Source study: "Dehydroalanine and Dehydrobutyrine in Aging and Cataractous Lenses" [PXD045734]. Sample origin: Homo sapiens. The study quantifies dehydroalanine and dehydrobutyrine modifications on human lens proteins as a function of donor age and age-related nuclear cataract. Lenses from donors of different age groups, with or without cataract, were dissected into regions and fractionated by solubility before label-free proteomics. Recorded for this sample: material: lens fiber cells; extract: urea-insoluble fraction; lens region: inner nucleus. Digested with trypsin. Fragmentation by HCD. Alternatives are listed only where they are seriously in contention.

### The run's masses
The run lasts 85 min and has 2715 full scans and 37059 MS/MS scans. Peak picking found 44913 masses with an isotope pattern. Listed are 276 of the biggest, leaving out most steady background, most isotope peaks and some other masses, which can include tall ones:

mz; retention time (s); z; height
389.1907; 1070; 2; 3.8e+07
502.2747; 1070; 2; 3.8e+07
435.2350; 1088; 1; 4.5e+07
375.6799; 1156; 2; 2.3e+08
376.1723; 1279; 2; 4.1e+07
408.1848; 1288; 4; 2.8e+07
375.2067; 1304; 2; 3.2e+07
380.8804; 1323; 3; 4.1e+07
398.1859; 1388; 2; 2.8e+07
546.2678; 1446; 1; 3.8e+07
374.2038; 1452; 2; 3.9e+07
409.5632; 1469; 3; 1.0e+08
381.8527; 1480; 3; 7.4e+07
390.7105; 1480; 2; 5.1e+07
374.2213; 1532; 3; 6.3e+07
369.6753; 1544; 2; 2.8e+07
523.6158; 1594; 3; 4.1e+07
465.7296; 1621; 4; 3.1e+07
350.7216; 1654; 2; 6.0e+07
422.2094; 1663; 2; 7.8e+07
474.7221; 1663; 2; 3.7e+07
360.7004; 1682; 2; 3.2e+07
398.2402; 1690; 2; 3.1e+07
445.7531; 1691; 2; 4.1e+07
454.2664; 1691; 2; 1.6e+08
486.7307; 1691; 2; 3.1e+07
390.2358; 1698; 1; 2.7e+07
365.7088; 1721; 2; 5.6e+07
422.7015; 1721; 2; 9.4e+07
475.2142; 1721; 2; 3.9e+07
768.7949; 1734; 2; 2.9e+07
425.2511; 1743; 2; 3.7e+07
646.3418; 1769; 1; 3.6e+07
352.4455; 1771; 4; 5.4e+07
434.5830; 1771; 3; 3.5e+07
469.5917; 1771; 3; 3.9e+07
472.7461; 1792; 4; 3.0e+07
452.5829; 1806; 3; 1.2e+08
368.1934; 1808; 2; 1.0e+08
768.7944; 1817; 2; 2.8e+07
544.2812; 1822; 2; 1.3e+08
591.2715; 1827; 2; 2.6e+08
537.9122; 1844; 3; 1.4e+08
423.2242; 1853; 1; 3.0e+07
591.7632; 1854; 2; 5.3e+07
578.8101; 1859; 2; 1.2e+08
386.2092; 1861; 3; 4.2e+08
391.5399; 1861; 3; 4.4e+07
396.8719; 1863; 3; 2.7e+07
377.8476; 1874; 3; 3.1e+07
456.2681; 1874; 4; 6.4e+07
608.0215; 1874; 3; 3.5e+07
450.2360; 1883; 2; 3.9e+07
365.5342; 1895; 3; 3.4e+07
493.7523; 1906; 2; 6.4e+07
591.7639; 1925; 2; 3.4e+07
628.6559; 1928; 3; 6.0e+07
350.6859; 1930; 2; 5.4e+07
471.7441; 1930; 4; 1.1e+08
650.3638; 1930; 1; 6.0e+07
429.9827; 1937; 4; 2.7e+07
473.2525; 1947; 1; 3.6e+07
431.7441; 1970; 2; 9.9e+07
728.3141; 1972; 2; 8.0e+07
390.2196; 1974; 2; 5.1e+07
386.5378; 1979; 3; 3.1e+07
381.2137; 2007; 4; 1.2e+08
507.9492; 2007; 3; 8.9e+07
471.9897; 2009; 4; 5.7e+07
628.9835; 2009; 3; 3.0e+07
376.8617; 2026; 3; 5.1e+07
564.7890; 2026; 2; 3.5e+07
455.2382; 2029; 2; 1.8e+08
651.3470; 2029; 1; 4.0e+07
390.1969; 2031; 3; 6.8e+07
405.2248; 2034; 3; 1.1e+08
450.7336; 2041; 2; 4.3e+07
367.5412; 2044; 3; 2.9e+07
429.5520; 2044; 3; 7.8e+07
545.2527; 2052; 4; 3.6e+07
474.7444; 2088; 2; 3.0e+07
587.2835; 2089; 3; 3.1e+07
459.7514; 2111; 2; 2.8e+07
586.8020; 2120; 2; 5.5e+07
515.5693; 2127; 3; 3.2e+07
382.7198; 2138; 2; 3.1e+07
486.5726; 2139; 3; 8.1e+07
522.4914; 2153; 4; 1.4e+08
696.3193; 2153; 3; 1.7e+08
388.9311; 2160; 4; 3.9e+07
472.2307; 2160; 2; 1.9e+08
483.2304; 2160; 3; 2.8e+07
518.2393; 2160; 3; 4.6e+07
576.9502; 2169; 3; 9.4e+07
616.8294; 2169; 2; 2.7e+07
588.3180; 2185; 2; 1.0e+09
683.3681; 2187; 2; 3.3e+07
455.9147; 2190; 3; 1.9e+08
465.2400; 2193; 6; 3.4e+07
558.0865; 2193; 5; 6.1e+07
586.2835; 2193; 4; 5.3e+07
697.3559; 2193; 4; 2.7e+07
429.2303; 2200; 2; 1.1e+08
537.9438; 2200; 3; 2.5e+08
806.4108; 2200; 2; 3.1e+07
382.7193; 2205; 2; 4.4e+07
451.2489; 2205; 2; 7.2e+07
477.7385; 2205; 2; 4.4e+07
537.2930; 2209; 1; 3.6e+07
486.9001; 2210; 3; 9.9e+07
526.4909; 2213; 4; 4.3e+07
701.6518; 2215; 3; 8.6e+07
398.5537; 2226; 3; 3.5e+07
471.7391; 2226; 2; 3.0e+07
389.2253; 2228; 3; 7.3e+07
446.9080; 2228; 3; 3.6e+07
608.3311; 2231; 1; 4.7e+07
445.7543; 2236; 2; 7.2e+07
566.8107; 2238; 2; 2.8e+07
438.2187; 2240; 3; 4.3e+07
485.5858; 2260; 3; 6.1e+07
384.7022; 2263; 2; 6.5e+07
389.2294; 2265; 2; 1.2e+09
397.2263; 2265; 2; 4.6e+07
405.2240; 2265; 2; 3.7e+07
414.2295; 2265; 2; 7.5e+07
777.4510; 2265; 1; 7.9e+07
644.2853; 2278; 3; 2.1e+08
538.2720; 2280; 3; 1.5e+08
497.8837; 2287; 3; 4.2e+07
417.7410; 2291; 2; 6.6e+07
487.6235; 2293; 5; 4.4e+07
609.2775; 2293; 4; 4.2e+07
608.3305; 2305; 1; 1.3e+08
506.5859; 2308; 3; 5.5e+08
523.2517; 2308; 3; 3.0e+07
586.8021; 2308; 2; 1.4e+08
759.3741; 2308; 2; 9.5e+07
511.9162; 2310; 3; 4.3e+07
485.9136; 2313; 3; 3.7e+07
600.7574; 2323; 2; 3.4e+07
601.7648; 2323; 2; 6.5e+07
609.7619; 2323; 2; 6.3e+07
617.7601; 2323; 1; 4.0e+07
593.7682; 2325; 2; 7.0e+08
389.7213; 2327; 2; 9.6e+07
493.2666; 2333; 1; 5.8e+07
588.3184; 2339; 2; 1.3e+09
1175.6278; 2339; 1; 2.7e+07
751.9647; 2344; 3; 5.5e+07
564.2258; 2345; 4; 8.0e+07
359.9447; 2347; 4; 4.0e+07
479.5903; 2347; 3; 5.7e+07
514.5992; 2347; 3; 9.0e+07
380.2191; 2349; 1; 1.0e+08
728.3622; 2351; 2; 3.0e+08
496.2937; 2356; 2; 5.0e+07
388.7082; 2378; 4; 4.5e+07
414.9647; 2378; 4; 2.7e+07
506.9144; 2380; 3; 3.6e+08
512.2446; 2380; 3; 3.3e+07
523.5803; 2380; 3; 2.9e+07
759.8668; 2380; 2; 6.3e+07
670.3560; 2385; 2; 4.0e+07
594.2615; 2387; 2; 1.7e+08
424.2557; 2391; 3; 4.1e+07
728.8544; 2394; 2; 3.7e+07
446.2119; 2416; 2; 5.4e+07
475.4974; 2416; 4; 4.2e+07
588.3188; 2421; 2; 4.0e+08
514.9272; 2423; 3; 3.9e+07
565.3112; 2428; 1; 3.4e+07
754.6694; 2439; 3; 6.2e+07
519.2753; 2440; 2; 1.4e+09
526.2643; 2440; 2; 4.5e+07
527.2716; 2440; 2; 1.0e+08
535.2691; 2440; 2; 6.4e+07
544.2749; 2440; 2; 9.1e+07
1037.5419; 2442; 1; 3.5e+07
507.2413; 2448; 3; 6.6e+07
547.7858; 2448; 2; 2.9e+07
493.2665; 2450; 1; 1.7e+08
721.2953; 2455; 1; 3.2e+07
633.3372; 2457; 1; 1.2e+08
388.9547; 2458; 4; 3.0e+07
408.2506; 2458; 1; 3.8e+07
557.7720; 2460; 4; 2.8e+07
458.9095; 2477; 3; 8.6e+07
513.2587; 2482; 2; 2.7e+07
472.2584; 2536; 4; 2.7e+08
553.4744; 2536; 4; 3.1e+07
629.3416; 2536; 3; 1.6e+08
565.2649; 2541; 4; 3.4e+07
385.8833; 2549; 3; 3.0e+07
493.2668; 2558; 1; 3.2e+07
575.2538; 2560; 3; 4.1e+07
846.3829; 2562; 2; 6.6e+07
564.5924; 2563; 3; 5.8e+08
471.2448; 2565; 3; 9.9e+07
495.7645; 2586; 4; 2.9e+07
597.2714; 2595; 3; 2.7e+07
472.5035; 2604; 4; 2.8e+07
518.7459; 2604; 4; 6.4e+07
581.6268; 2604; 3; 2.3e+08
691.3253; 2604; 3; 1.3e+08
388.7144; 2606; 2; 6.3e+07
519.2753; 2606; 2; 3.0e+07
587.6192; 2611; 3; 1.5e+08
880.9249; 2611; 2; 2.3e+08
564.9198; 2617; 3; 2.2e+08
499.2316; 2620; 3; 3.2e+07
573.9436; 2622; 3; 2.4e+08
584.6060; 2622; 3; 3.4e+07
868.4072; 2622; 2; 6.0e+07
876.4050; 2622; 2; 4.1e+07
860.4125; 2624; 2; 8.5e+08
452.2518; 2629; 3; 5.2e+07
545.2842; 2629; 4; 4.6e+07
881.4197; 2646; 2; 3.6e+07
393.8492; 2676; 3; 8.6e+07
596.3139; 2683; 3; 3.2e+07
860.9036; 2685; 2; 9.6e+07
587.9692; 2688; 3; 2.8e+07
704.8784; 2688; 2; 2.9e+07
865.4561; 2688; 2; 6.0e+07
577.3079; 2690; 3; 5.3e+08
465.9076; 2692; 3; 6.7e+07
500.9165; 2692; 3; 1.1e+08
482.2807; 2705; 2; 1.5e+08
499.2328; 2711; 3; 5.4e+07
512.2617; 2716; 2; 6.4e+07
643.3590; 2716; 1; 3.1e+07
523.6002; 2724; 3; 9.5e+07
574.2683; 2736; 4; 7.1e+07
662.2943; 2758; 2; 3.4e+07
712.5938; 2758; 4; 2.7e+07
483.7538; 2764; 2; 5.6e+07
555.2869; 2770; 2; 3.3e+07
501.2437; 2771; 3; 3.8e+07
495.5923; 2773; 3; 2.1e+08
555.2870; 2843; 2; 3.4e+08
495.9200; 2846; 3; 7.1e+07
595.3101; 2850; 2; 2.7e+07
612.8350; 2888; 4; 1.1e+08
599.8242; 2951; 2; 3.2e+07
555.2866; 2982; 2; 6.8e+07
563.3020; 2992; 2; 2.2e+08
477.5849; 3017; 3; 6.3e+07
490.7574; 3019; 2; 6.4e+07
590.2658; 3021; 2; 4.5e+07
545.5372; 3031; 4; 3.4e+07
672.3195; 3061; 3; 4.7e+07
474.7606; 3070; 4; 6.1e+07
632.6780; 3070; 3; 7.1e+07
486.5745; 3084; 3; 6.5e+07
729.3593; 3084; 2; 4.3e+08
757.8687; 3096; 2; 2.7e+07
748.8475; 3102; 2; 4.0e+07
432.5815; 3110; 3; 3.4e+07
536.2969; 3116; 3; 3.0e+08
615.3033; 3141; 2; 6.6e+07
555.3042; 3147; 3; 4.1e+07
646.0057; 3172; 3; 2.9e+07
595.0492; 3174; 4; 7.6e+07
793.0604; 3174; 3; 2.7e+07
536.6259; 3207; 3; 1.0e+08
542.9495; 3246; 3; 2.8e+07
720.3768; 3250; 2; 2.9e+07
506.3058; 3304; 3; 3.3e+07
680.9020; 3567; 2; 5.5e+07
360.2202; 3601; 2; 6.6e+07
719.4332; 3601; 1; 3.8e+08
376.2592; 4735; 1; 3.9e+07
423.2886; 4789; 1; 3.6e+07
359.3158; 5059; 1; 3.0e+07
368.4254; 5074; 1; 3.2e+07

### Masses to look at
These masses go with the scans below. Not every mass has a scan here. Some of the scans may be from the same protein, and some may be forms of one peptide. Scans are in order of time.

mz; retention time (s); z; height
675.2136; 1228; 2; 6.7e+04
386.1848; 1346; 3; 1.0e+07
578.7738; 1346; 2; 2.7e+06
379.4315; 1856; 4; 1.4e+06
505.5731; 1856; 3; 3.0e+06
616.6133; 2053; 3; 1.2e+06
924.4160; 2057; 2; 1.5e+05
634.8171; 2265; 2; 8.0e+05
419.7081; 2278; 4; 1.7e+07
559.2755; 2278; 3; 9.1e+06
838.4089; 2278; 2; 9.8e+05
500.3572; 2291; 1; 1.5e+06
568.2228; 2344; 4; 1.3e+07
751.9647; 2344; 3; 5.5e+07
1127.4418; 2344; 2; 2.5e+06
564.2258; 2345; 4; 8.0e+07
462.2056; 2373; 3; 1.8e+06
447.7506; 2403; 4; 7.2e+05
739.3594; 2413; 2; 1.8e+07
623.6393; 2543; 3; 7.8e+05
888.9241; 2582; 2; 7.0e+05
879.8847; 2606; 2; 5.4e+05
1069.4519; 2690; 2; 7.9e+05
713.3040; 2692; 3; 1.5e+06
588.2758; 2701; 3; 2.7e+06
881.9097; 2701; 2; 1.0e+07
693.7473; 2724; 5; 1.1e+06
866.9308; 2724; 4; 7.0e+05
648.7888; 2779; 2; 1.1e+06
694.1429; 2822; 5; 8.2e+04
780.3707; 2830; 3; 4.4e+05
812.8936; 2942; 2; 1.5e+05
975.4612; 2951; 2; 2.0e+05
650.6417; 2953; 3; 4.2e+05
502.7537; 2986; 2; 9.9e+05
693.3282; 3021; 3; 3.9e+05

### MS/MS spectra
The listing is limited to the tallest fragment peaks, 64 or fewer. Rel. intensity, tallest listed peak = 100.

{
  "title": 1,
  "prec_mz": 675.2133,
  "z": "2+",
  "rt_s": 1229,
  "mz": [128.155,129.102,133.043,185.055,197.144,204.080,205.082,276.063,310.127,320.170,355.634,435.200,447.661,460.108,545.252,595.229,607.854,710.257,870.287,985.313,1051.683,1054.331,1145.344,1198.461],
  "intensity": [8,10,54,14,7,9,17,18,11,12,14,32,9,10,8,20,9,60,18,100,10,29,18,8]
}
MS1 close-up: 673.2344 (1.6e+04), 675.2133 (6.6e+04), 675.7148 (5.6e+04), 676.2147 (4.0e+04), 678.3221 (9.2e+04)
Peak assignments: 205.08 [y2]; 320.17 [b2]; 435.20 [b3]; 595.23 [b4]; 710.26 [b5]; 355.63 [b5^2+]; 870.29 [b6]; 985.31 [b7]; 1145.34 [b8]; 276.06 [int. DC[Carbamidomethyl]]; 133.04 [immonium C(cam)]
Candidate: RYDC[Carbamidomethyl]DC[Carbamidomethyl]DC[Carbamidomethyl]AD (prob. 99%)

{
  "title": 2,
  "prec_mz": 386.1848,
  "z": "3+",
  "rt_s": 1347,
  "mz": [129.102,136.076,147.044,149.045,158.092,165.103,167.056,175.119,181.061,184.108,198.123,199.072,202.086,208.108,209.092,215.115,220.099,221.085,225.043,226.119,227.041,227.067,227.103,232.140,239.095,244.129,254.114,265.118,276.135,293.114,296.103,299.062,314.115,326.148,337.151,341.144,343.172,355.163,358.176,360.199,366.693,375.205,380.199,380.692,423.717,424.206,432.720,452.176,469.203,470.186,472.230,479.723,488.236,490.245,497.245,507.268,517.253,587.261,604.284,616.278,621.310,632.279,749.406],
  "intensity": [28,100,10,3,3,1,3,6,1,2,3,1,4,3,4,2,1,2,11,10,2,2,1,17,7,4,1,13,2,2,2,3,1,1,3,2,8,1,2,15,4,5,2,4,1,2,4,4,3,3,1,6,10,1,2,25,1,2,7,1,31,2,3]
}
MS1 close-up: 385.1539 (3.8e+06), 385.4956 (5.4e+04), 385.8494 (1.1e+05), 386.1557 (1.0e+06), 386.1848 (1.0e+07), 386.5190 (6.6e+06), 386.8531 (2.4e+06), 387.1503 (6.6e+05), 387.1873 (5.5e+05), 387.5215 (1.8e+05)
Peak assignments: 175.12 [y1]; 232.14 [y2]; 360.20 [y3]; 507.27 [y4]; 621.31 [y5]; 749.41 [y6]; 375.21 [y6^2+]; 432.72 [y7^2+]; 497.25 [y8^2+]; 293.11 [b2]; 158.09 [y1-NH3]; 215.12 [y2-NH3]; 343.17 [y3-NH3]; 490.25 [y4-NH3]; 604.28 [y5-NH3]; 366.69 [y6-NH3^2+]; 423.72 [y7-H2O^2+]; 424.21 [y7-NH3^2+]; 488.24 [y8-H2O^2+]; 265.12 [a2]; 244.13 [int. DK]; 276.14 [int. FQ]; 136.08 [immonium Y]
Candidate: YEDKNFQGR (prob. 99%)

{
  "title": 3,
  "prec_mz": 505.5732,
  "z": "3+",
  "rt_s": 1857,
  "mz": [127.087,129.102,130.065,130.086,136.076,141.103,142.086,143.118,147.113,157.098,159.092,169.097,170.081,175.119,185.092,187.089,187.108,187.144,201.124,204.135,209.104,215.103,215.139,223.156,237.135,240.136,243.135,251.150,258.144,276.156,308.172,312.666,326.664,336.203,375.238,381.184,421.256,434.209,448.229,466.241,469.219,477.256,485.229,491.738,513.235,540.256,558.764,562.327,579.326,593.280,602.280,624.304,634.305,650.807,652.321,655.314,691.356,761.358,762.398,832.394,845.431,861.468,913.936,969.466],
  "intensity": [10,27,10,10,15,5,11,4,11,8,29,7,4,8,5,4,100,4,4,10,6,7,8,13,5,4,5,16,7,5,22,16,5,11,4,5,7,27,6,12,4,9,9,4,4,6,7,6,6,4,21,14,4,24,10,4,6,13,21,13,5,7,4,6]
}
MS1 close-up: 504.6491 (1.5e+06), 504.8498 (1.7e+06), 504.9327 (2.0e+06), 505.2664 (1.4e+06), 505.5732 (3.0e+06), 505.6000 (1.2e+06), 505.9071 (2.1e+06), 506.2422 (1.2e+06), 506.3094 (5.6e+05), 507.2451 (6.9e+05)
Peak assignments: 147.11 [y1]; 276.16 [y2]; 624.30 [y5]; 761.36 [y6]; 381.18 [y6^2+]; 832.39 [y7]; 485.23 [y8^2+]; 558.76 [y9^2+]; 602.28 [y10^2+]; 650.81 [y11^2+]; 434.21 [y11^3+]; 215.10 [b2]; 129.10 [y1-H2O]; 130.09 [y1-NH3]; 258.14 [y2-H2O]; 593.28 [y10-H2O^2+]; 187.11 [a2]; 469.22 [int. PSFH]; 540.26 [int. PSFHA]; 136.08 [immonium Y]
Candidate: DVPSFHAHGYQEK (prob. 99%)

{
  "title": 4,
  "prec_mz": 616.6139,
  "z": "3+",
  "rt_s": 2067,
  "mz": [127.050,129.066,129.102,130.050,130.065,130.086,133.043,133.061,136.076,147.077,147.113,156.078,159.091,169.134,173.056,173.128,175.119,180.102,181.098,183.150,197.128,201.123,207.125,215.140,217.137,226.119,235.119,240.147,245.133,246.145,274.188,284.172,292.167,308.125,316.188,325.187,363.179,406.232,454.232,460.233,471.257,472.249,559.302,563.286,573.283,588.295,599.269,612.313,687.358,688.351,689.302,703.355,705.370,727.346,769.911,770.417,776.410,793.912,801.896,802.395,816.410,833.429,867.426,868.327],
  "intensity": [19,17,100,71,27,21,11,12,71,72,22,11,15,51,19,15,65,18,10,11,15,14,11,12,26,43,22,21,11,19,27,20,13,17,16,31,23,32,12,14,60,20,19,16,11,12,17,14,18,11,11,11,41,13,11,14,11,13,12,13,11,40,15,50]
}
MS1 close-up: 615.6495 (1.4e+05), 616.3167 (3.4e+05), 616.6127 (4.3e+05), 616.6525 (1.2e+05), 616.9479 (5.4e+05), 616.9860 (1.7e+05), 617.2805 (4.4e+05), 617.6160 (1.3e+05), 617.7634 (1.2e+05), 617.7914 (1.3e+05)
Peak assignments: 147.08 [y1]; 246.15 [y2]; 471.26 [y4]; 705.37 [y6]; 776.41 [y7]; 833.43 [y8]; 173.06 [b2]; 868.33 [b8]; 129.07 [y1-H2O]; 130.05 [y1-NH3]; 454.23 [y4-NH3]; 688.35 [y6-NH3]; 816.41 [y8-NH3]; 308.13 [a3]; 226.12 [int. GAP]; 325.19 [int. PQV]; 363.18 [int. HPQ]; 460.23 [int. PHPQ]; 559.30 [int. PHPQV]; 136.08 [immonium Y]
Candidate: GDYKDSSDFGAPHPQVQ (prob. 99%)

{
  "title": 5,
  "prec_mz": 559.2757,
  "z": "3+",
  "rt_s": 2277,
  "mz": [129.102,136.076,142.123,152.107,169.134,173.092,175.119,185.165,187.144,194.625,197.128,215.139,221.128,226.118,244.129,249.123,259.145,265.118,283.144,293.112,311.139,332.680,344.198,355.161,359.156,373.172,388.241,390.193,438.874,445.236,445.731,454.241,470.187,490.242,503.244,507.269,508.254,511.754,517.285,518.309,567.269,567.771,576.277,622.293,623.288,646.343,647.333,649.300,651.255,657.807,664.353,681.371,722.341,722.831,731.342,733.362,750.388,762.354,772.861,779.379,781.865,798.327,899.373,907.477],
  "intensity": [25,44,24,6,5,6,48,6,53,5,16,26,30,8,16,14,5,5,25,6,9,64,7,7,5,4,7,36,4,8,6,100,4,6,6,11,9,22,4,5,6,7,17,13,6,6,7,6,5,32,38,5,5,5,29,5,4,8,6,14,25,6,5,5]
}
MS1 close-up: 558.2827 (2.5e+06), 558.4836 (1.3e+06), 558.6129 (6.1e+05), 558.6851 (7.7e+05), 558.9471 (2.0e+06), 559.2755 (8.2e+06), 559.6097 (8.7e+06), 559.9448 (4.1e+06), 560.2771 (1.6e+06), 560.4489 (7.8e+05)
Peak assignments: 175.12 [y1]; 388.24 [y3]; 194.63 [y3^2+]; 517.29 [y4]; 259.15 [y4^2+]; 664.35 [y5]; 332.68 [y5^2+]; 779.38 [y6]; 390.19 [y6^2+]; 907.48 [y7]; 454.24 [y7^2+]; 511.75 [y8^2+]; 576.28 [y9^2+]; 657.81 [y10^2+]; 438.87 [y10^3+]; 731.34 [y11^2+]; 781.87 [y12^2+]; 215.14 [b2]; 647.33 [y5-NH3]; 762.35 [y6-NH3]; 445.73 [y7-NH3^2+]; 503.24 [y8-NH3^2+]; 567.27 [y9-H2O^2+]; 649.30 [y10-NH3^2+]; 722.34 [y11-H2O^2+]; 722.83 [y11-NH3^2+]; 772.86 [y12-H2O^2+]; 197.13 [b2-H2O]; 344.20 [b3-H2O]; 187.14 [a2]; 221.13 [int. TF-CO]; 244.13 [int. DK]; 249.12 [int. TF]; 265.12 [int. YE-CO]; 283.14 [int. FY-CO]; 293.11 [int. YE]; 311.14 [int. FY]; 355.16 [int. EDK-H2O]; 359.16 [int. DKN[Deamidated]]; 373.17 [int. EDK]; 490.24 [int. FQ[Deamidated]GR]; 136.08 [immonium Y]; 567.77 [y9-H2O^2+ M+1]
Candidate: ITFYEDKN[Deamidated]FQ[Deamidated]GRR (prob. 99%)

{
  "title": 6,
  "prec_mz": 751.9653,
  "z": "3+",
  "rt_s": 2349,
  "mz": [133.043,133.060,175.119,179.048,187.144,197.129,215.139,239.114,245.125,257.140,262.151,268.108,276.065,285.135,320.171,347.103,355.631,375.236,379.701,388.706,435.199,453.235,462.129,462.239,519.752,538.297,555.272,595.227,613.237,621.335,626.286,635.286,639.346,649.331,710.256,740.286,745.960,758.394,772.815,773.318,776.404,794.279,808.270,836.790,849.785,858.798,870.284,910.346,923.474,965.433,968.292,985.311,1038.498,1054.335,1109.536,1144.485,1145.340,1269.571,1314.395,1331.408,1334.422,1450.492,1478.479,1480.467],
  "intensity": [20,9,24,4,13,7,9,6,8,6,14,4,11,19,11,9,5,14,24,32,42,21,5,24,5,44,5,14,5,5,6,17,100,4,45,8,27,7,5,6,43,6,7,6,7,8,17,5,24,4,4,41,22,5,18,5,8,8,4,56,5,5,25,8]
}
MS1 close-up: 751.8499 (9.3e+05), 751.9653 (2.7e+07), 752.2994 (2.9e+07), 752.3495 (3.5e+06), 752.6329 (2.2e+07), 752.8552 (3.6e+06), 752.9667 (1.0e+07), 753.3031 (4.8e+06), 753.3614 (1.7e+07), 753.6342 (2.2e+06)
Against scan 1, the neutral mass is about 904.46 Da heavier. Recurring here: that scan's b2, b3, b4, b5, b5^2+, b6, b7 and b8. Shifted by that mass: that scan's y2 to 1109.54 (y9 here).
Peak assignments: 175.12 [y1]; 262.15 [y2]; 375.24 [y3]; 538.30 [y4]; 639.35 [y5]; 776.40 [y6]; 388.71 [y6^2+]; 923.47 [y7]; 462.24 [y7^2+]; 1038.50 [y8]; 519.75 [y8^2+]; 1109.54 [y9]; 555.27 [y9^2+]; 1269.57 [y10]; 635.29 [y10^2+]; 772.82 [y12^2+]; 910.35 [y14^2+]; 320.17 [b2]; 435.20 [b3]; 595.23 [b4]; 710.26 [b5]; 355.63 [b5^2+]; 870.28 [b6]; 985.31 [b7]; 1145.34 [b8]; 1331.41 [b10]; 1478.48 [b11]; 808.27 [b12^2+]; 858.80 [b13^2+]; 245.13 [y2-NH3]; 621.34 [y5-H2O]; 758.39 [y6-H2O]; 379.70 [y6-H2O^2+]; 453.24 [y7-H2O^2+]; 626.29 [y10-H2O^2+]; 968.29 [b7-NH3]; 849.79 [b13-H2O^2+]; 745.96 [p-H2O^3+]; 239.11 [int. HT]; 257.14 [int. FH-CO]; 276.07 [int. DC[Carbamidomethyl]]; 285.14 [int. FH]; 347.10 [int. DC[Carbamidomethyl]A]; 462.13 [int. DC[Carbamidomethyl]AD]; 133.04 [immonium C(cam)]; 773.32 [y12^2+ M+1]
Candidate: RYDC[Carbamidomethyl]DC[Carbamidomethyl]DC[Carbamidomethyl]ADFHTYLSR (prob. 99%)

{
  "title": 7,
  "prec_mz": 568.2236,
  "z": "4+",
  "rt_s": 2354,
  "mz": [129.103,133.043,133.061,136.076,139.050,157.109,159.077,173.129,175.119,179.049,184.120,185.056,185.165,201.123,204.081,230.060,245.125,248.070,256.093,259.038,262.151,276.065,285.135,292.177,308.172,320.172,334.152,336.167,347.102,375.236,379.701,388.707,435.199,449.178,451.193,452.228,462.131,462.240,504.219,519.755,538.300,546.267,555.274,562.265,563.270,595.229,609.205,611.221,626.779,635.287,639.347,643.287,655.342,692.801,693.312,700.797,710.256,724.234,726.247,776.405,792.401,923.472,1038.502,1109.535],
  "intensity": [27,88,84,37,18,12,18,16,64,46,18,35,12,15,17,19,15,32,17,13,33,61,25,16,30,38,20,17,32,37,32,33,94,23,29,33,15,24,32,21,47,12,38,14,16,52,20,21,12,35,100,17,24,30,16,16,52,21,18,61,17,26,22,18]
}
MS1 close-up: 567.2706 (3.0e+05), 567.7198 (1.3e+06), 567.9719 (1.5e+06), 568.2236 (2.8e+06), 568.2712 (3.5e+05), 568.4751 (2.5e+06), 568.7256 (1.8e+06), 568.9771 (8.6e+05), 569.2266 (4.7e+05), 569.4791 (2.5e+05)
Peak assignments: -
Candidate: unknown

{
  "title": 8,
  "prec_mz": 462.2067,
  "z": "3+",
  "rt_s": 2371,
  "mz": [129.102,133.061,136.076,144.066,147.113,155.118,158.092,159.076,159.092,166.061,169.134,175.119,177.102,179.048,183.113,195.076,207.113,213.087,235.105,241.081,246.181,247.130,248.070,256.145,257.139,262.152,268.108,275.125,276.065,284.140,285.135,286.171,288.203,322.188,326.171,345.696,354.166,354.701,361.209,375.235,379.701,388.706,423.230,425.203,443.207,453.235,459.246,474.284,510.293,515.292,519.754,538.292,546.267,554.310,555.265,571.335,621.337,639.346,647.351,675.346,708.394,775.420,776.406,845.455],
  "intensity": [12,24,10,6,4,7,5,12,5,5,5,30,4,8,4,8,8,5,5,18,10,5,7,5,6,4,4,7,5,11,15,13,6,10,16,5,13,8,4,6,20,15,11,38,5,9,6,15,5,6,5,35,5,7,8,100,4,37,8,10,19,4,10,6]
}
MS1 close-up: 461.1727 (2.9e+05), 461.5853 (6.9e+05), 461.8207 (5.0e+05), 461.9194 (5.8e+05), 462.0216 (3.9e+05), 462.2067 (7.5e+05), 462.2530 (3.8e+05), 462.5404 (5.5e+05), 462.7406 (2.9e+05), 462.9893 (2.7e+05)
Relative to scan 6, this peptide measures about 869.28 Da lighter. The peaks in common include that scan's y1, y2, y3, y5, y6, y6^2+ and y8^2+. Shifted by that mass: that scan's b8 to 276.07 (b2 here).
Peak assignments: 175.12 [y1]; 262.15 [y2]; 375.24 [y3]; 639.35 [y5]; 776.41 [y6]; 388.71 [y6^2+]; 519.75 [y8^2+]; 276.07 [b2]; 158.09 [y1-NH3]; 621.34 [y5-H2O]; 379.70 [y6-H2O^2+]; 453.24 [y7-H2O^2+]; 546.27 [y9-H2O^2+]; 248.07 [a2]; 136.08 [immonium Y]
Candidate: DC[Carbamidomethyl]ADFHTYLSR (prob. 99%)

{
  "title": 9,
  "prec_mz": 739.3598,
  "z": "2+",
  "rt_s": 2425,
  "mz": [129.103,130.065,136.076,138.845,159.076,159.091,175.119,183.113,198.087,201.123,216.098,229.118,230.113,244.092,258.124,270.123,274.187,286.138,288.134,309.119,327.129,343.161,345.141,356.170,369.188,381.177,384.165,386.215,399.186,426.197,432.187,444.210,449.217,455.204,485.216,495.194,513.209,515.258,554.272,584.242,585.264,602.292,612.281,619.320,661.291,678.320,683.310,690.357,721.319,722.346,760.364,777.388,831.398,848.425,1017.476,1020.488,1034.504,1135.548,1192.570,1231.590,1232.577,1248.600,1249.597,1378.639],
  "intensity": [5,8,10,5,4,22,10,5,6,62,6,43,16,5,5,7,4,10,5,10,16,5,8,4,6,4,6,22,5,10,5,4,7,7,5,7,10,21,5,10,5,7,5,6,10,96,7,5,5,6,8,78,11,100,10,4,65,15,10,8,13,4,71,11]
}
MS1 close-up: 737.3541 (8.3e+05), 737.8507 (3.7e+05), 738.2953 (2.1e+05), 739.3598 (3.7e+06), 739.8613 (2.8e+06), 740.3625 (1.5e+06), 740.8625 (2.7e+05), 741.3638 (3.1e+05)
Peak assignments: 230.11 [y2]; 386.22 [y3]; 515.26 [y4]; 678.32 [y5]; 777.39 [y6]; 848.43 [y7]; 1034.50 [y8]; 1135.55 [y9]; 1192.57 [y10]; 1249.60 [y11]; 1378.64 [y12]; 229.12 [b2]; 286.14 [b3]; 343.16 [b4]; 444.21 [b5]; 1248.60 [b11]; 369.19 [y3-NH3]; 661.29 [y5-NH3]; 760.36 [y6-NH3]; 831.40 [y7-NH3]; 1017.48 [y8-NH3]; 1232.58 [y11-NH3]; 426.20 [b5-H2O]; 612.28 [b6-H2O]; 683.31 [b7-H2O]; 201.12 [a2]; 159.08 [int. GT]; 198.09 [int. GGT-H2O]; 216.10 [int. GGT]; 244.09 [int. EGG]; 258.12 [int. WA]; 270.12 [int. TW-H2O]; 288.13 [int. TW]; 345.14 [int. EGGT]; 449.22 [int. YER]; 136.08 [immonium Y]; 159.09 [immonium W]
Candidate: VEGGTWAVYERPN (prob. 99%)

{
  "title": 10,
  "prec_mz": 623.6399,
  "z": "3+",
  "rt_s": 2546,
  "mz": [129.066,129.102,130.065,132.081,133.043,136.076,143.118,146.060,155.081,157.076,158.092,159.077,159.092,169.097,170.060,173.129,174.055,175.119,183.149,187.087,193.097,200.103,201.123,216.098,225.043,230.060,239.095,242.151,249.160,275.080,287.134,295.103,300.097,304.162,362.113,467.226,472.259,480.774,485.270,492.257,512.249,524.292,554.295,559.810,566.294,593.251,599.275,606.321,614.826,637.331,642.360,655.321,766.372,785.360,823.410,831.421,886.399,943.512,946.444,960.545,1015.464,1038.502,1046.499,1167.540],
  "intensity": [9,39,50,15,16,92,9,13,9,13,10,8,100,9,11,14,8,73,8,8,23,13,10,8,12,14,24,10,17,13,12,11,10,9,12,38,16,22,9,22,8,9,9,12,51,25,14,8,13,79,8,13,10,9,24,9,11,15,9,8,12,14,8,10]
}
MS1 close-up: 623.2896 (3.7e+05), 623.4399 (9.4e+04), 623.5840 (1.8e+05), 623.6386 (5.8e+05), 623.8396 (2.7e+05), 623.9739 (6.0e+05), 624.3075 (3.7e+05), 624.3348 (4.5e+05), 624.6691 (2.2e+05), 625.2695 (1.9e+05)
Peak assignments: 175.12 [y1]; 304.16 [y2]; 467.23 [y3]; 566.29 [y4]; 637.33 [y5]; 823.41 [y6]; 1038.50 [y9]; 1167.54 [y10]; 275.08 [b2]; 362.11 [b3]; 1046.50 [b10]; 158.09 [y1-NH3]; 287.13 [y2-NH3]; 133.04 [a1]; 159.08 [int. GT]; 173.13 [int. SI-CO]; 201.12 [int. SI]; 216.10 [int. GGT]; 136.08 [immonium Y]; 159.09 [immonium W]
Candidate: C[Carbamidomethyl]NSIKVEGGTWAVYER (prob. 99%)

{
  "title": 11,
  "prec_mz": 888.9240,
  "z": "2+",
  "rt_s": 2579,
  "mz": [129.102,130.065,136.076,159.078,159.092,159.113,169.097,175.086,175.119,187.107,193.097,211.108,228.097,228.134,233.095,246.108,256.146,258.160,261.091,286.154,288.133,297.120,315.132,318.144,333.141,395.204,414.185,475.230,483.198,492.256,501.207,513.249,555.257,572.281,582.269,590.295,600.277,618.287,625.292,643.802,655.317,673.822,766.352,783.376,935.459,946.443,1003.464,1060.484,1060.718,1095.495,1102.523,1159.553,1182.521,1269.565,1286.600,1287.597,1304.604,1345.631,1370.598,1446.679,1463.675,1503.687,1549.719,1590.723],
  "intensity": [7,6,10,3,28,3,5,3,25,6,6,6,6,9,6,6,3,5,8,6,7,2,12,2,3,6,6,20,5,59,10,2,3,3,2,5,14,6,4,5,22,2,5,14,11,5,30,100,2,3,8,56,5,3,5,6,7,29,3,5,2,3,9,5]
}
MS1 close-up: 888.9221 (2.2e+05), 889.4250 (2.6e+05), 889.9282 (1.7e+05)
Peak assignments: 175.12 [y1]; 395.20 [y3]; 492.26 [y4]; 655.32 [y5]; 783.38 [y6]; 946.44 [y7]; 1003.46 [y8]; 1102.52 [y9]; 1304.60 [y10]; 1549.72 [y13]; 228.13 [b2]; 475.23 [y4-NH3]; 766.35 [y6-NH3]; 211.11 [b2-NH3]; 228.10 [int. SGT-H2O]; 246.11 [int. SGT]; 318.14 [int. YPG]; 136.08 [immonium Y]; 159.09 [immonium W]
Candidate: VQSGTW[Oxidation]VGYQYPGYR (prob. 75%); or none of these (prob. 25%)

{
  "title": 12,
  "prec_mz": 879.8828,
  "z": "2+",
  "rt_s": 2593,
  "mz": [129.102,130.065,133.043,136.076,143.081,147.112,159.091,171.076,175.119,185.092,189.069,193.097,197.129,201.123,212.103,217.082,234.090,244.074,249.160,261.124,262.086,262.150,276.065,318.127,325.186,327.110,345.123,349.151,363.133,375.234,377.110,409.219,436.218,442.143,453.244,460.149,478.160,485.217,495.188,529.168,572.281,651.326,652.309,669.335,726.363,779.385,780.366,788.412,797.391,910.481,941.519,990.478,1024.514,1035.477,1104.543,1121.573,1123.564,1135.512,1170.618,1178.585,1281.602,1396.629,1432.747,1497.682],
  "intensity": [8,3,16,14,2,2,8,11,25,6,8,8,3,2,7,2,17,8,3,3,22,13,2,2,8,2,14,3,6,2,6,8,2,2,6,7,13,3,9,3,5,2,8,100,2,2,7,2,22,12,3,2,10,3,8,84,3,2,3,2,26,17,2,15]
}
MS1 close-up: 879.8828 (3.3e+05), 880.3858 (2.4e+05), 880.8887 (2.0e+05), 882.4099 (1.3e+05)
Peak assignments: 175.12 [y1]; 262.15 [y2]; 409.22 [y3]; 572.28 [y4]; 669.34 [y5]; 797.39 [y6]; 910.48 [y7]; 1024.51 [y8]; 1121.57 [y9]; 1281.60 [y10]; 1396.63 [y11]; 1497.68 [y12]; 262.09 [b2]; 363.13 [b3]; 478.16 [b4]; 651.33 [y5-H2O]; 652.31 [y5-NH3]; 779.39 [y6-H2O]; 780.37 [y6-NH3]; 1104.54 [y9-NH3]; 244.07 [b2-H2O]; 345.12 [b3-H2O]; 460.15 [b4-H2O]; 133.04 [a1]; 234.09 [a2]; 212.10 [int. PN]; 217.08 [int. TD]; 261.12 [int. PY]; 276.07 [int. DC[Carbamidomethyl]]; 318.13 [int. TTD]; 325.19 [int. PNL]; 377.11 [int. TDC[Carbamidomethyl]]; 453.24 [int. PNLQ]; 485.22 [int. C[Carbamidomethyl]PNL]; 136.08 [immonium Y]
Candidate: C[Carbamidomethyl]TTDC[Carbamidomethyl]PNLQPYFSR (prob. 99%)

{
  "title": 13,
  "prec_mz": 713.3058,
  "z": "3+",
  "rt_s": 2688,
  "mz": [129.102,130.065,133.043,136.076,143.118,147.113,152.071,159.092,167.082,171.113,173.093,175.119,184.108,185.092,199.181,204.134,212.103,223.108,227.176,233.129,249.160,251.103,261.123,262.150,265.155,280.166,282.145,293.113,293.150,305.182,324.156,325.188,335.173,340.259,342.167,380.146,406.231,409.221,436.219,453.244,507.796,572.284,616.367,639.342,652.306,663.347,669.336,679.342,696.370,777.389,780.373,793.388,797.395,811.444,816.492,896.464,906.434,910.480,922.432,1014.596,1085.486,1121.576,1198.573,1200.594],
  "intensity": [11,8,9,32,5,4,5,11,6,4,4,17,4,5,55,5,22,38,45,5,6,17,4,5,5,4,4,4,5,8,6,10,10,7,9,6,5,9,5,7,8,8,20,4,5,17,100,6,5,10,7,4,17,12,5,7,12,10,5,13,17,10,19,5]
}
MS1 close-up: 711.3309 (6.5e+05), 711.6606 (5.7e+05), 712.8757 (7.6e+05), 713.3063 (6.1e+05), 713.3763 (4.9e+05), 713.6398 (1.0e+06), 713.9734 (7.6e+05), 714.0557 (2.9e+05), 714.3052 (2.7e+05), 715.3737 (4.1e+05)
Against scan 12, this peptide measures about 379.14 Da heavier. The peaks in common include scan 12's y1, y2, y3, y4, y5, y6, y7 and y9.
Peak assignments: 175.12 [y1]; 262.15 [y2]; 409.22 [y3]; 572.28 [y4]; 669.34 [y5]; 335.17 [y5^2+]; 797.40 [y6]; 910.48 [y7]; 1121.58 [y9]; 251.10 [b2]; 380.15 [b3]; 652.31 [y5-NH3]; 780.37 [y6-NH3]; 223.11 [a2]; 325.19 [int. PNL]; 453.24 [int. PNLQ]; 133.04 [immonium C(cam)]; 136.08 [immonium Y]
Candidate: SYEC[Carbamidomethyl]TTDC[Carbamidomethyl]PNLQPYFSR (prob. 99%)

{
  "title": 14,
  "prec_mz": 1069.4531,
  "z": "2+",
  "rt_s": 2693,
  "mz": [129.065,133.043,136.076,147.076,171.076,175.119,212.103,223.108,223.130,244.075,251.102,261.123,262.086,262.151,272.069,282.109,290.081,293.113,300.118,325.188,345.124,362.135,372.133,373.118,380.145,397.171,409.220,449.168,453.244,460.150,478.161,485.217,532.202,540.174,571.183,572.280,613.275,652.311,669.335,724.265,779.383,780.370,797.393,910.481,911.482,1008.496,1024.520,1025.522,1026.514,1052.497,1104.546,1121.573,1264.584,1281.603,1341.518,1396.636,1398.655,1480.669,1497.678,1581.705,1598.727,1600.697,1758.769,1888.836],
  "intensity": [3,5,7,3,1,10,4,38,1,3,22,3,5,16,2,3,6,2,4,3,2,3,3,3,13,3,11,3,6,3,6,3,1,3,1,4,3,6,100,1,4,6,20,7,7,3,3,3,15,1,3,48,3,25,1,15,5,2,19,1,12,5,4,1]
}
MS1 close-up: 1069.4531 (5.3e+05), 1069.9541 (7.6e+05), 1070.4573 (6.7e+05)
Same neutral mass as scan 13, in a different charge state and at about the same time. The peaks in common include that scan's y1, y2, y3, y4, y5, y6, y7 and y9.
Peak assignments: 175.12 [y1]; 262.15 [y2]; 409.22 [y3]; 572.28 [y4]; 669.34 [y5]; 797.39 [y6]; 910.48 [y7]; 1024.52 [y8]; 1121.57 [y9]; 1281.60 [y10]; 1396.64 [y11]; 1497.68 [y12]; 1598.73 [y13]; 1758.77 [y14]; 251.10 [b2]; 380.15 [b3]; 540.17 [b4]; 1341.52 [b11]; 652.31 [y5-NH3]; 779.38 [y6-H2O]; 780.37 [y6-NH3]; 1104.55 [y9-NH3]; 1264.58 [y10-NH3]; 1581.71 [y13-NH3]; 362.14 [b3-H2O]; 724.27 [b6-H2O]; 223.11 [a2]; 212.10 [int. PN]; 244.08 [int. C[Carbamidomethyl]T-H2O]; 261.12 [int. PY]; 262.09 [int. C[Carbamidomethyl]T]; 272.07 [int. EC[Carbamidomethyl]-H2O]; 290.08 [int. EC[Carbamidomethyl]]; 293.11 [int. YE]; 325.19 [int. PNL]; 372.13 [int. C[Carbamidomethyl]PN]; 373.12 [int. DC[Carbamidomethyl]P]; 453.24 [int. PNLQ]; 478.16 [int. C[Carbamidomethyl]TTD]; 485.22 [int. C[Carbamidomethyl]PNL]; 133.04 [immonium C(cam)]; 136.08 [immonium Y]; 911.48 [y7 M+1]; 1025.52 [y8 M+1]
Candidate: SYEC[Carbamidomethyl]TTDC[Carbamidomethyl]PNLQPYFSR (prob. 99%)

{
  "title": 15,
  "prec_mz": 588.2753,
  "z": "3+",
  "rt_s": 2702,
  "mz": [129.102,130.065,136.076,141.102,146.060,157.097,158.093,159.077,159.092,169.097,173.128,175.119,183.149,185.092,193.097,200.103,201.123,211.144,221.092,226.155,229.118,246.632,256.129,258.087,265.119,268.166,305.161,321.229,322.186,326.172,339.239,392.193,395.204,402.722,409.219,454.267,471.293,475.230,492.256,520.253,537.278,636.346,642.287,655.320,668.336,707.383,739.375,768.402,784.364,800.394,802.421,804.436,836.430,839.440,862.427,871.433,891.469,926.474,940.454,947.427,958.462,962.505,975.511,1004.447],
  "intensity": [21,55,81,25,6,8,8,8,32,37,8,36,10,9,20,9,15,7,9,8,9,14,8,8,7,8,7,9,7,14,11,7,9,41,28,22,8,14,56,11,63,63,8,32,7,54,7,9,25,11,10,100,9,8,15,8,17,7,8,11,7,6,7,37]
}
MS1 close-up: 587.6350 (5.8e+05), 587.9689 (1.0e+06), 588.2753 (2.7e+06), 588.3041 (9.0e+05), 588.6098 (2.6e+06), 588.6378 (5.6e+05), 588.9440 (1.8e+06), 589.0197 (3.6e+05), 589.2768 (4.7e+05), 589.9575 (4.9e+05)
Peak assignments: 175.12 [y1]; 395.20 [y3]; 492.26 [y4]; 246.63 [y4^2+]; 655.32 [y5]; 784.36 [y6]; 947.43 [y7]; 1004.45 [y8]; 229.12 [b2]; 158.09 [y1-NH3]; 475.23 [y4-NH3]; 642.29 [b6-H2O]; 201.12 [a2]; 136.08 [immonium Y]; 159.09 [immonium W]
Candidate: VQ[Deamidated]SGTWVGYQ[Deamidated]YPGYR (prob. 98%)

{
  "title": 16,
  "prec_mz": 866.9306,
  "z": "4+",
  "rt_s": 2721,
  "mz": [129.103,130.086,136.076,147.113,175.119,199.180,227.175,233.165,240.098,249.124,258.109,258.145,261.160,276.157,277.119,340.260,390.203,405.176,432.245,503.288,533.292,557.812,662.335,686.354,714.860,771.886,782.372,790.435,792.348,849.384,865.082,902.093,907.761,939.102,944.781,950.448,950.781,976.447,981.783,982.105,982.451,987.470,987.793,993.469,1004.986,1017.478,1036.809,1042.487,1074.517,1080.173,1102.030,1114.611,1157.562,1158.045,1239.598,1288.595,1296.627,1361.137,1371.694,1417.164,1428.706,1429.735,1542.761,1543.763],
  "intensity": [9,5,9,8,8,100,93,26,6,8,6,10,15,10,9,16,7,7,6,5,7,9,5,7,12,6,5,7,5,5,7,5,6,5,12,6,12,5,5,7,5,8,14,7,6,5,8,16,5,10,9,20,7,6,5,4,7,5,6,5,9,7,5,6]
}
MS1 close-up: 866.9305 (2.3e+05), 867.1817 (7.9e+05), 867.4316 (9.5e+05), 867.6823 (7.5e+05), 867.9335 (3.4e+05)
Peak assignments: 147.11 [y1]; 276.16 [y2]; 432.25 [y4]; 533.29 [y5]; 662.34 [y6]; 790.44 [y7]; 1114.61 [y10]; 557.81 [y10^2+]; 1371.69 [y12]; 686.35 [y12^2+]; 1428.71 [y13]; 714.86 [y13^2+]; 1542.76 [y14]; 771.89 [y14^2+]; 1004.99 [y18^2+]; 1102.03 [y20^2+]; 1239.60 [y22^2+]; 1296.63 [y23^2+]; 1361.14 [y24^2+]; 907.76 [y24^3+]; 950.45 [y25^3+]; 993.47 [y26^3+]; 1042.49 [y27^3+]; 1080.17 [y28^3+]; 227.18 [b2]; 340.26 [b3]; 1543.76 [b13]; 129.10 [y1-H2O]; 130.09 [y1-NH3]; 258.15 [y2-H2O]; 1157.56 [y21-NH3^2+]; 199.18 [a2]; 233.17 [int. IF-CO]; 240.10 [int. EQ-H2O]; 249.12 [int. FE-CO]; 258.11 [int. EQ]; 261.16 [int. IF]; 277.12 [int. FE]; 390.20 [int. IFE]; 405.18 [int. FEQ]; 503.29 [int. IIFE]; 950.78 [y25^3+ M+1]
Candidate: IIIFEQENFQGHSHELNGPC[Carbamidomethyl]PNLKETGVEK (prob. 99%)

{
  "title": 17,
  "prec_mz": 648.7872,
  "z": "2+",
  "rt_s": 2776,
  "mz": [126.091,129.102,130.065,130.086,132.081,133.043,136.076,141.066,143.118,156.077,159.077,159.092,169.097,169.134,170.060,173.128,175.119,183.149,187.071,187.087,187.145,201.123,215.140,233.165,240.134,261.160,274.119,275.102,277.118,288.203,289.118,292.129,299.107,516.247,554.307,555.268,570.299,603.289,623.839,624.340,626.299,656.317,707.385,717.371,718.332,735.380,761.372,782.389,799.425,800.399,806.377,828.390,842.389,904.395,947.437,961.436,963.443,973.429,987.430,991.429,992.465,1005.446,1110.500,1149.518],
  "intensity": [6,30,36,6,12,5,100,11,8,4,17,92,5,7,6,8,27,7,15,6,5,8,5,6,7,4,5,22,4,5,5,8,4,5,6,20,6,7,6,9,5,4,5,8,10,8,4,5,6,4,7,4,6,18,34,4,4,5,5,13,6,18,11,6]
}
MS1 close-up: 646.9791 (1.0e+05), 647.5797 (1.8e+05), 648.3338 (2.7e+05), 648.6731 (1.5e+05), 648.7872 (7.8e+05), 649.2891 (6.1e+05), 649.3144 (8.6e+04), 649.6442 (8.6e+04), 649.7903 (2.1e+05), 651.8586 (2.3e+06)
Peak assignments: 947.44 [y7]; 1110.50 [y8]; 187.07 [b2]; 603.29 [b5]; 904.40 [b7]; 991.43 [b8]; 159.08 [a2]; 274.12 [int. SW]; 555.27 [int. PRWD]; 136.08 [immonium Y]; 159.09 [immonium W]
Candidate: GEYPRWDSWT (prob. 99%)

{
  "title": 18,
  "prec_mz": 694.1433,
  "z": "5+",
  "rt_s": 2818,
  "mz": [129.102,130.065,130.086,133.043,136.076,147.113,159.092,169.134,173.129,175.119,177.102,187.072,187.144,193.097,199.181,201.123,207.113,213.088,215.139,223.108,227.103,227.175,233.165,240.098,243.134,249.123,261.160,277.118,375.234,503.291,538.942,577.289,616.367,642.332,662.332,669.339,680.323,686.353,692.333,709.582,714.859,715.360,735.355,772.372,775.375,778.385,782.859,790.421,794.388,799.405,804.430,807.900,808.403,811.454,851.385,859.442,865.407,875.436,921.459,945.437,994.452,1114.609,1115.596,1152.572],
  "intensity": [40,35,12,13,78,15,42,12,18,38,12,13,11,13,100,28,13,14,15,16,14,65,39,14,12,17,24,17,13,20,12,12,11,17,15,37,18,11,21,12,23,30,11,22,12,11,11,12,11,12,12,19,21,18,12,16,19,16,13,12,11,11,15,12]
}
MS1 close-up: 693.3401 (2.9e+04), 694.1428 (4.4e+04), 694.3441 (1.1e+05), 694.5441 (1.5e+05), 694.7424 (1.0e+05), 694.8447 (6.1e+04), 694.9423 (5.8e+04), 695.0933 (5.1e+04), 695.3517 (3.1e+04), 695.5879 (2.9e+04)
Peak assignments: 147.11 [y1]; 662.33 [y6]; 790.42 [y7]; 1114.61 [y10]; 686.35 [y12^2+]; 714.86 [y13^2+]; 735.36 [y20^3+]; 227.18 [b2]; 616.37 [b5]; 772.37 [b13^2+]; 129.10 [y1-H2O]; 130.09 [y1-NH3]; 199.18 [a2]; 133.04 [immonium C(cam)]; 715.36 [y13^2+ M+1]
Candidate: IIIFEQENFQGHSHELN[Deamidated]GPC[Carbamidomethyl]PNLKETGVEK with an M+1 precursor (prob. 80%); or none of these (prob. 20%)

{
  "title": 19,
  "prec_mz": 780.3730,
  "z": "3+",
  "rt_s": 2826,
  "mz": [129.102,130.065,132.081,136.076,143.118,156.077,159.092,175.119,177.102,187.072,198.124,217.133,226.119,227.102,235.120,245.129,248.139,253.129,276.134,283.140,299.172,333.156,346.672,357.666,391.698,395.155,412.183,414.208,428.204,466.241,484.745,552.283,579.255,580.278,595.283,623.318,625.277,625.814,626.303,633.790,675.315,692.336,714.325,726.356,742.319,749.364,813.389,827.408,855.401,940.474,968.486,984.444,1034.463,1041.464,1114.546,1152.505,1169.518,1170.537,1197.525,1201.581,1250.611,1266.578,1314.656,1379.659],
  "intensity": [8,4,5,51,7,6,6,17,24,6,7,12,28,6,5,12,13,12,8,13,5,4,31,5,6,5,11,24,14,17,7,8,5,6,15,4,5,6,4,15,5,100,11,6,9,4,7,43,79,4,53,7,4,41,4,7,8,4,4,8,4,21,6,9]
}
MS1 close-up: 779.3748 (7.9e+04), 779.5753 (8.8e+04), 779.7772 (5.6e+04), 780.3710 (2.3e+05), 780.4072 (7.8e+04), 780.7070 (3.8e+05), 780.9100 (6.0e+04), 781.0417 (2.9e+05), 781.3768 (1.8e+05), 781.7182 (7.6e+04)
Peak assignments: 175.12 [y1]; 466.24 [y3]; 595.28 [y4]; 692.34 [y5]; 346.67 [y5^2+]; 855.40 [y6]; 428.20 [y6^2+]; 984.44 [y7]; 1041.46 [y8]; 1169.52 [y9]; 1266.58 [y10]; 633.79 [y10^2+]; 1379.66 [y11]; 333.16 [b3]; 675.32 [y5-NH3]; 1152.51 [y9-NH3]; 625.28 [y10-NH3^2+]; 187.07 [int. GE]; 198.12 [int. PQ-CO]; 226.12 [int. PQ]; 227.10 [int. PE]; 276.13 [int. FAG]; 283.14 [int. PQG]; 412.18 [int. PQGE]; 136.08 [immonium Y]
Candidate: NFAGYMYILPQGEYPEYQR (prob. 90%)

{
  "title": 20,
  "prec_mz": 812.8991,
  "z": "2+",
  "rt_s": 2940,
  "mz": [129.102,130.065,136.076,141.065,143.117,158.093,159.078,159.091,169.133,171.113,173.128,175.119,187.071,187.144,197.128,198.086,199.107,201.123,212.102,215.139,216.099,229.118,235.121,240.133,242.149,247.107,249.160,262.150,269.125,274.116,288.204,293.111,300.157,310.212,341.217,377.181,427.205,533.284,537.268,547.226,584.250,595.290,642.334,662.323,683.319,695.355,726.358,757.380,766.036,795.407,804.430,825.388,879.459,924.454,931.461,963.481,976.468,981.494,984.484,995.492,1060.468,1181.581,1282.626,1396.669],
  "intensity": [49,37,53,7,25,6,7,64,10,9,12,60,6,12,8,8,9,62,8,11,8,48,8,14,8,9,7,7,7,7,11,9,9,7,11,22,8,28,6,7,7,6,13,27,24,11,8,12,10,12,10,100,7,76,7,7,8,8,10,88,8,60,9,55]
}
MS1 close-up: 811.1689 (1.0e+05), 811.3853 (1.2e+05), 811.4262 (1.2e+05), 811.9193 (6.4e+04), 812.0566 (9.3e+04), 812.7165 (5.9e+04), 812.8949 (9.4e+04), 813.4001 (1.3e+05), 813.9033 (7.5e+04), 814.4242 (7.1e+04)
Relative to scan 9, the neutral mass is about 147.08 Da heavier. The peaks in common include scan 9's b2. Moved by the same mass: that scan's y3 to 533.28 (y4 here), y4 to 662.32 (y5 here), y5 to 825.39 (y6 here), y6 to 924.45 (y7 here), y7 to 995.49 (y8 here).
Peak assignments: 377.18 [y3]; 533.28 [y4]; 662.32 [y5]; 825.39 [y6]; 924.45 [y7]; 995.49 [y8]; 1181.58 [y9]; 1282.63 [y10]; 1396.67 [y12]; 229.12 [b2]; 683.32 [b7-H2O]; 201.12 [a2]; 141.07 [int. GT-H2O]; 143.12 [int. AV-CO]; 159.08 [int. GT]; 171.11 [int. AV]; 187.07 [int. EG]; 198.09 [int. GGT-H2O]; 212.10 [int. PN]; 216.10 [int. GGT]; 293.11 [int. YE]; 136.08 [immonium Y]; 159.09 [immonium W]
Candidate: VEGGTWAVYERPNF (prob. 90%)

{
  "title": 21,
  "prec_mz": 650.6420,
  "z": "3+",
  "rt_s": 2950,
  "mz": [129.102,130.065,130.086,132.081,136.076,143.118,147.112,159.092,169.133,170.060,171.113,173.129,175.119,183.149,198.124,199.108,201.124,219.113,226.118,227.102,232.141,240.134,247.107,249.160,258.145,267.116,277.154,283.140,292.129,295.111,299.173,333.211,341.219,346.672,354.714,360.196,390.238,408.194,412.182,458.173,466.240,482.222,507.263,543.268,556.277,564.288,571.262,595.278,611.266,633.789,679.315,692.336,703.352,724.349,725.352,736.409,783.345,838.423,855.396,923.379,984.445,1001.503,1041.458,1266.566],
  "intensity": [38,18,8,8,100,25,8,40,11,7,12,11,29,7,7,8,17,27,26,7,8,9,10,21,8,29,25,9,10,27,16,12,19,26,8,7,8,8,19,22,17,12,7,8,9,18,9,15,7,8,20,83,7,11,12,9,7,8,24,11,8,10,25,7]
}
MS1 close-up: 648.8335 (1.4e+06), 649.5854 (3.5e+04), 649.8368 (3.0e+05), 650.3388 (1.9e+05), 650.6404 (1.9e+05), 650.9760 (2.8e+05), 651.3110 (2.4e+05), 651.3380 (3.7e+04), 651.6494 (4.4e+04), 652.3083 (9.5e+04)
Against scan 19, the neutral mass is about 389.19 Da lighter. Shared peaks include scan 19's y4, y5, y5^2+, y6, y7, y8, y10 and y10^2+.
Peak assignments: 175.12 [y1]; 466.24 [y3]; 595.28 [y4]; 692.34 [y5]; 346.67 [y5^2+]; 855.40 [y6]; 984.45 [y7]; 1041.46 [y8]; 1266.57 [y10]; 633.79 [y10^2+]; 295.11 [b2]; 458.17 [b3]; 571.26 [b4]; 267.12 [a2]; 198.12 [int. PQ-CO]; 199.11 [int. PE-CO]; 226.12 [int. PQ]; 227.10 [int. PE]; 249.16 [int. YI-CO]; 277.15 [int. YI]; 283.14 [int. PQG]; 292.13 [int. YQ]; 390.24 [int. YIL]; 408.19 [int. MYI]; 412.18 [int. PQGE]; 136.08 [immonium Y]
Candidate: YMYILPQGEYPEYQR (prob. 99%)

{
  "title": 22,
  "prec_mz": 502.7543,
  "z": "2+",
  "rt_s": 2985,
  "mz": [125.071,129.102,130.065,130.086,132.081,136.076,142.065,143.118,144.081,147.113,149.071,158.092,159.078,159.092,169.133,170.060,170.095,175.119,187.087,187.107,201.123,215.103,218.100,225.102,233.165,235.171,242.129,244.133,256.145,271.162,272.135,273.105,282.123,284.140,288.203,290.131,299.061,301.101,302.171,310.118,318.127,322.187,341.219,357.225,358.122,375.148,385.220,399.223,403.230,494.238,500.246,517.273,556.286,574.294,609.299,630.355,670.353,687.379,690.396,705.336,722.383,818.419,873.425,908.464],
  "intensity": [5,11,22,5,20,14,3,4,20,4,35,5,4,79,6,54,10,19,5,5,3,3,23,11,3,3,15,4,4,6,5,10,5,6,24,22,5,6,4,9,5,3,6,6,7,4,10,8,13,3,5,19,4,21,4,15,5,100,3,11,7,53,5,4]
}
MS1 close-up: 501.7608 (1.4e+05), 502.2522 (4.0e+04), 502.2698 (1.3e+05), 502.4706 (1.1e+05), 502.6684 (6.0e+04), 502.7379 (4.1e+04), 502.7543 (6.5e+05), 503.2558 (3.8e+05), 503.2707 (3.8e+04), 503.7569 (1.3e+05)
Peak assignments: 288.20 [y2]; 403.23 [y3]; 517.27 [y4]; 630.36 [y5]; 687.38 [y6]; 818.42 [y7]; 318.13 [b2]; 375.15 [b3]; 385.22 [y3-H2O]; 500.25 [y4-NH3]; 670.35 [y6-NH3]; 290.13 [a2]; 494.24 [p-NH3^2+]; 272.14 [int. DR]; 159.09 [immonium W]
Candidate: WMGLNDRL (prob. 99%)

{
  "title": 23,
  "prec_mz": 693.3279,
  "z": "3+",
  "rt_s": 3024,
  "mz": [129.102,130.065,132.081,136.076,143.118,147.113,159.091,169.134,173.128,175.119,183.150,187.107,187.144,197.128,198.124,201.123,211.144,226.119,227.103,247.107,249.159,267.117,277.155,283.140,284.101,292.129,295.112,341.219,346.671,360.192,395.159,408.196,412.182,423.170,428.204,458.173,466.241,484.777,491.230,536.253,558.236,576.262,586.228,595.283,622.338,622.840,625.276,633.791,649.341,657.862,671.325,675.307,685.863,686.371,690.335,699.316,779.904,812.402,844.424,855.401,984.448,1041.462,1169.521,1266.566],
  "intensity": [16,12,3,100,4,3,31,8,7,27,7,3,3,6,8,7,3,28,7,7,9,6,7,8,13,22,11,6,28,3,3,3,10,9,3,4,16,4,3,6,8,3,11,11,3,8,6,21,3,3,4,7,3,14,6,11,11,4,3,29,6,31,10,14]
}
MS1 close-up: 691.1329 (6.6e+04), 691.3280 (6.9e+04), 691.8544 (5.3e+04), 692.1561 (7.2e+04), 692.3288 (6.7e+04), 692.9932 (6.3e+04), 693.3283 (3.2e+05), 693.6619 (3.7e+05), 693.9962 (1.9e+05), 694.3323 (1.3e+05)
Against scan 21, the neutral mass is about 128.06 Da heavier. Recurring here: scan 21's y3, y4, y5^2+, y6, y7, y8, y10 and y10^2+. Moved by the same mass: that scan's b2 to 423.17 (b4 here), b3 to 586.23 (b5 here), b4 to 699.32 (b6 here).
Peak assignments: 175.12 [y1]; 466.24 [y3]; 595.28 [y4]; 346.67 [y5^2+]; 855.40 [y6]; 428.20 [y6^2+]; 984.45 [y7]; 1041.46 [y8]; 1169.52 [y9]; 1266.57 [y10]; 633.79 [y10^2+]; 690.34 [y11^2+]; 292.13 [b3]; 423.17 [b4]; 586.23 [b5]; 699.32 [b6]; 812.40 [b7]; 675.31 [y5-NH3]; 576.26 [y9-H2O^2+]; 625.28 [y10-NH3^2+]; 558.24 [a5]; 671.33 [a6]; 183.15 [int. LP-CO]; 198.12 [int. PQ-CO]; 211.14 [int. LP]; 226.12 [int. PQ]; 227.10 [int. PE]; 249.16 [int. YI-CO]; 267.12 [int. YM-CO]; 277.16 [int. YI]; 283.14 [int. PQG]; 295.11 [int. YM]; 408.20 [int. MYI]; 412.18 [int. PQGE]; 458.17 [int. YMY]; 136.08 [immonium Y]
Candidate: AGYMYILPQGEYPEYQR (prob. 99%)

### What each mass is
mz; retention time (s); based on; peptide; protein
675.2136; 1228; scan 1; RYDC[Carbamidomethyl]DC[Carbamidomethyl]DC[Carbamidomethyl]AD; CRYGS
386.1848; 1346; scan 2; YEDKNFQGR; CRYGS
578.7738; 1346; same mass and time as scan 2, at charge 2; YEDKNFQGR; CRYGS
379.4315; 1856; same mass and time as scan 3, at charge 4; DVPSFHAHGYQEK; CRYBB2
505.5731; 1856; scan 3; DVPSFHAHGYQEK; CRYBB2
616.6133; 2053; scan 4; GDYKDSSDFGAPHPQVQ; CRYBB2
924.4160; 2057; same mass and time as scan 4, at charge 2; GDYKDSSDFGAPHPQVQ; CRYBB2
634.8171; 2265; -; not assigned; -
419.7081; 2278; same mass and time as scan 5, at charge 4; ITFYEDKN[Deamidated]FQ[Deamidated]GRR; CRYGS
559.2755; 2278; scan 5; ITFYEDKN[Deamidated]FQ[Deamidated]GRR; CRYGS
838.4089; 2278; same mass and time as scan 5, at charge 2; ITFYEDKN[Deamidated]FQ[Deamidated]GRR; CRYGS
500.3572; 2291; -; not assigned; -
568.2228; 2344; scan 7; not assigned; -
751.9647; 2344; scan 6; RYDC[Carbamidomethyl]DC[Carbamidomethyl]DC[Carbamidomethyl]ADFHTYLSR; CRYGS
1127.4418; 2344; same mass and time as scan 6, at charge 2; RYDC[Carbamidomethyl]DC[Carbamidomethyl]DC[Carbamidomethyl]ADFHTYLSR; CRYGS
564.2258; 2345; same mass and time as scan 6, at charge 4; RYDC[Carbamidomethyl]DC[Carbamidomethyl]DC[Carbamidomethyl]ADFHTYLSR; CRYGS
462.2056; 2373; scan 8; DC[Carbamidomethyl]ADFHTYLSR; CRYGS
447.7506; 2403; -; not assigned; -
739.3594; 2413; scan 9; VEGGTWAVYERPN; CRYGS
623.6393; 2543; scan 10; C[Carbamidomethyl]NSIKVEGGTWAVYER; CRYGS
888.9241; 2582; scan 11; VQSGTW[Oxidation]VGYQYPGYR (uncertain); CRYBB2, if the peptide is right
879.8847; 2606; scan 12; C[Carbamidomethyl]TTDC[Carbamidomethyl]PNLQPYFSR; CRYGB
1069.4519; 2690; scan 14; SYEC[Carbamidomethyl]TTDC[Carbamidomethyl]PNLQPYFSR; CRYGB
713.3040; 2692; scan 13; SYEC[Carbamidomethyl]TTDC[Carbamidomethyl]PNLQPYFSR; CRYGB
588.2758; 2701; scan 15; VQ[Deamidated]SGTWVGYQ[Deamidated]YPGYR; CRYBB2
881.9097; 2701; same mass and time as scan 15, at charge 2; VQ[Deamidated]SGTWVGYQ[Deamidated]YPGYR; CRYBB2
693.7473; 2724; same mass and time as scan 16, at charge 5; IIIFEQENFQGHSHELNGPC[Carbamidomethyl]PNLKETGVEK; CRYBB2
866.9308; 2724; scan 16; IIIFEQENFQGHSHELNGPC[Carbamidomethyl]PNLKETGVEK; CRYBB2
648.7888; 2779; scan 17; GEYPRWDSWT; CRYBB2
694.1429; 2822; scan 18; IIIFEQENFQGHSHELN[Deamidated]GPC[Carbamidomethyl]PNLKETGVEK with an M+1 precursor (uncertain); CRYBB2, if the peptide is right
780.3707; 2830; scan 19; NFAGYMYILPQGEYPEYQR; CRYGS
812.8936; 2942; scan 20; VEGGTWAVYERPNF; CRYGS
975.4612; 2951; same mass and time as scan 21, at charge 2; YMYILPQGEYPEYQR; CRYGS
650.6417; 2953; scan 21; YMYILPQGEYPEYQR; CRYGS
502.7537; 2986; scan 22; WMGLNDRL; CRYGS
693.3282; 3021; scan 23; AGYMYILPQGEYPEYQR; CRYGS

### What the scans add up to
- Scans 1, 2, 5, 6, 8, 9, 10, 19, 20, 21, 22 and 23: 12 peptides of Gamma-crystallin S (CRYGS, P22914). These scans cover residues 8-80 of its 178 residues.
- Scans 3, 4, 15, 16 and 17: 5 peptides of Beta-crystallin B2 (CRYBB2, P43320). These scans cover residues 19-48, 77-86, 128-140, 146-160 and 169-185 of its 205 residues. Scans 11 and 18 may belong here too.
- Scans 12, 13 and 14: 2 peptides of Gamma-crystallin B (CRYGB, P07316). These scans cover residues 16-32 of its 175 residues.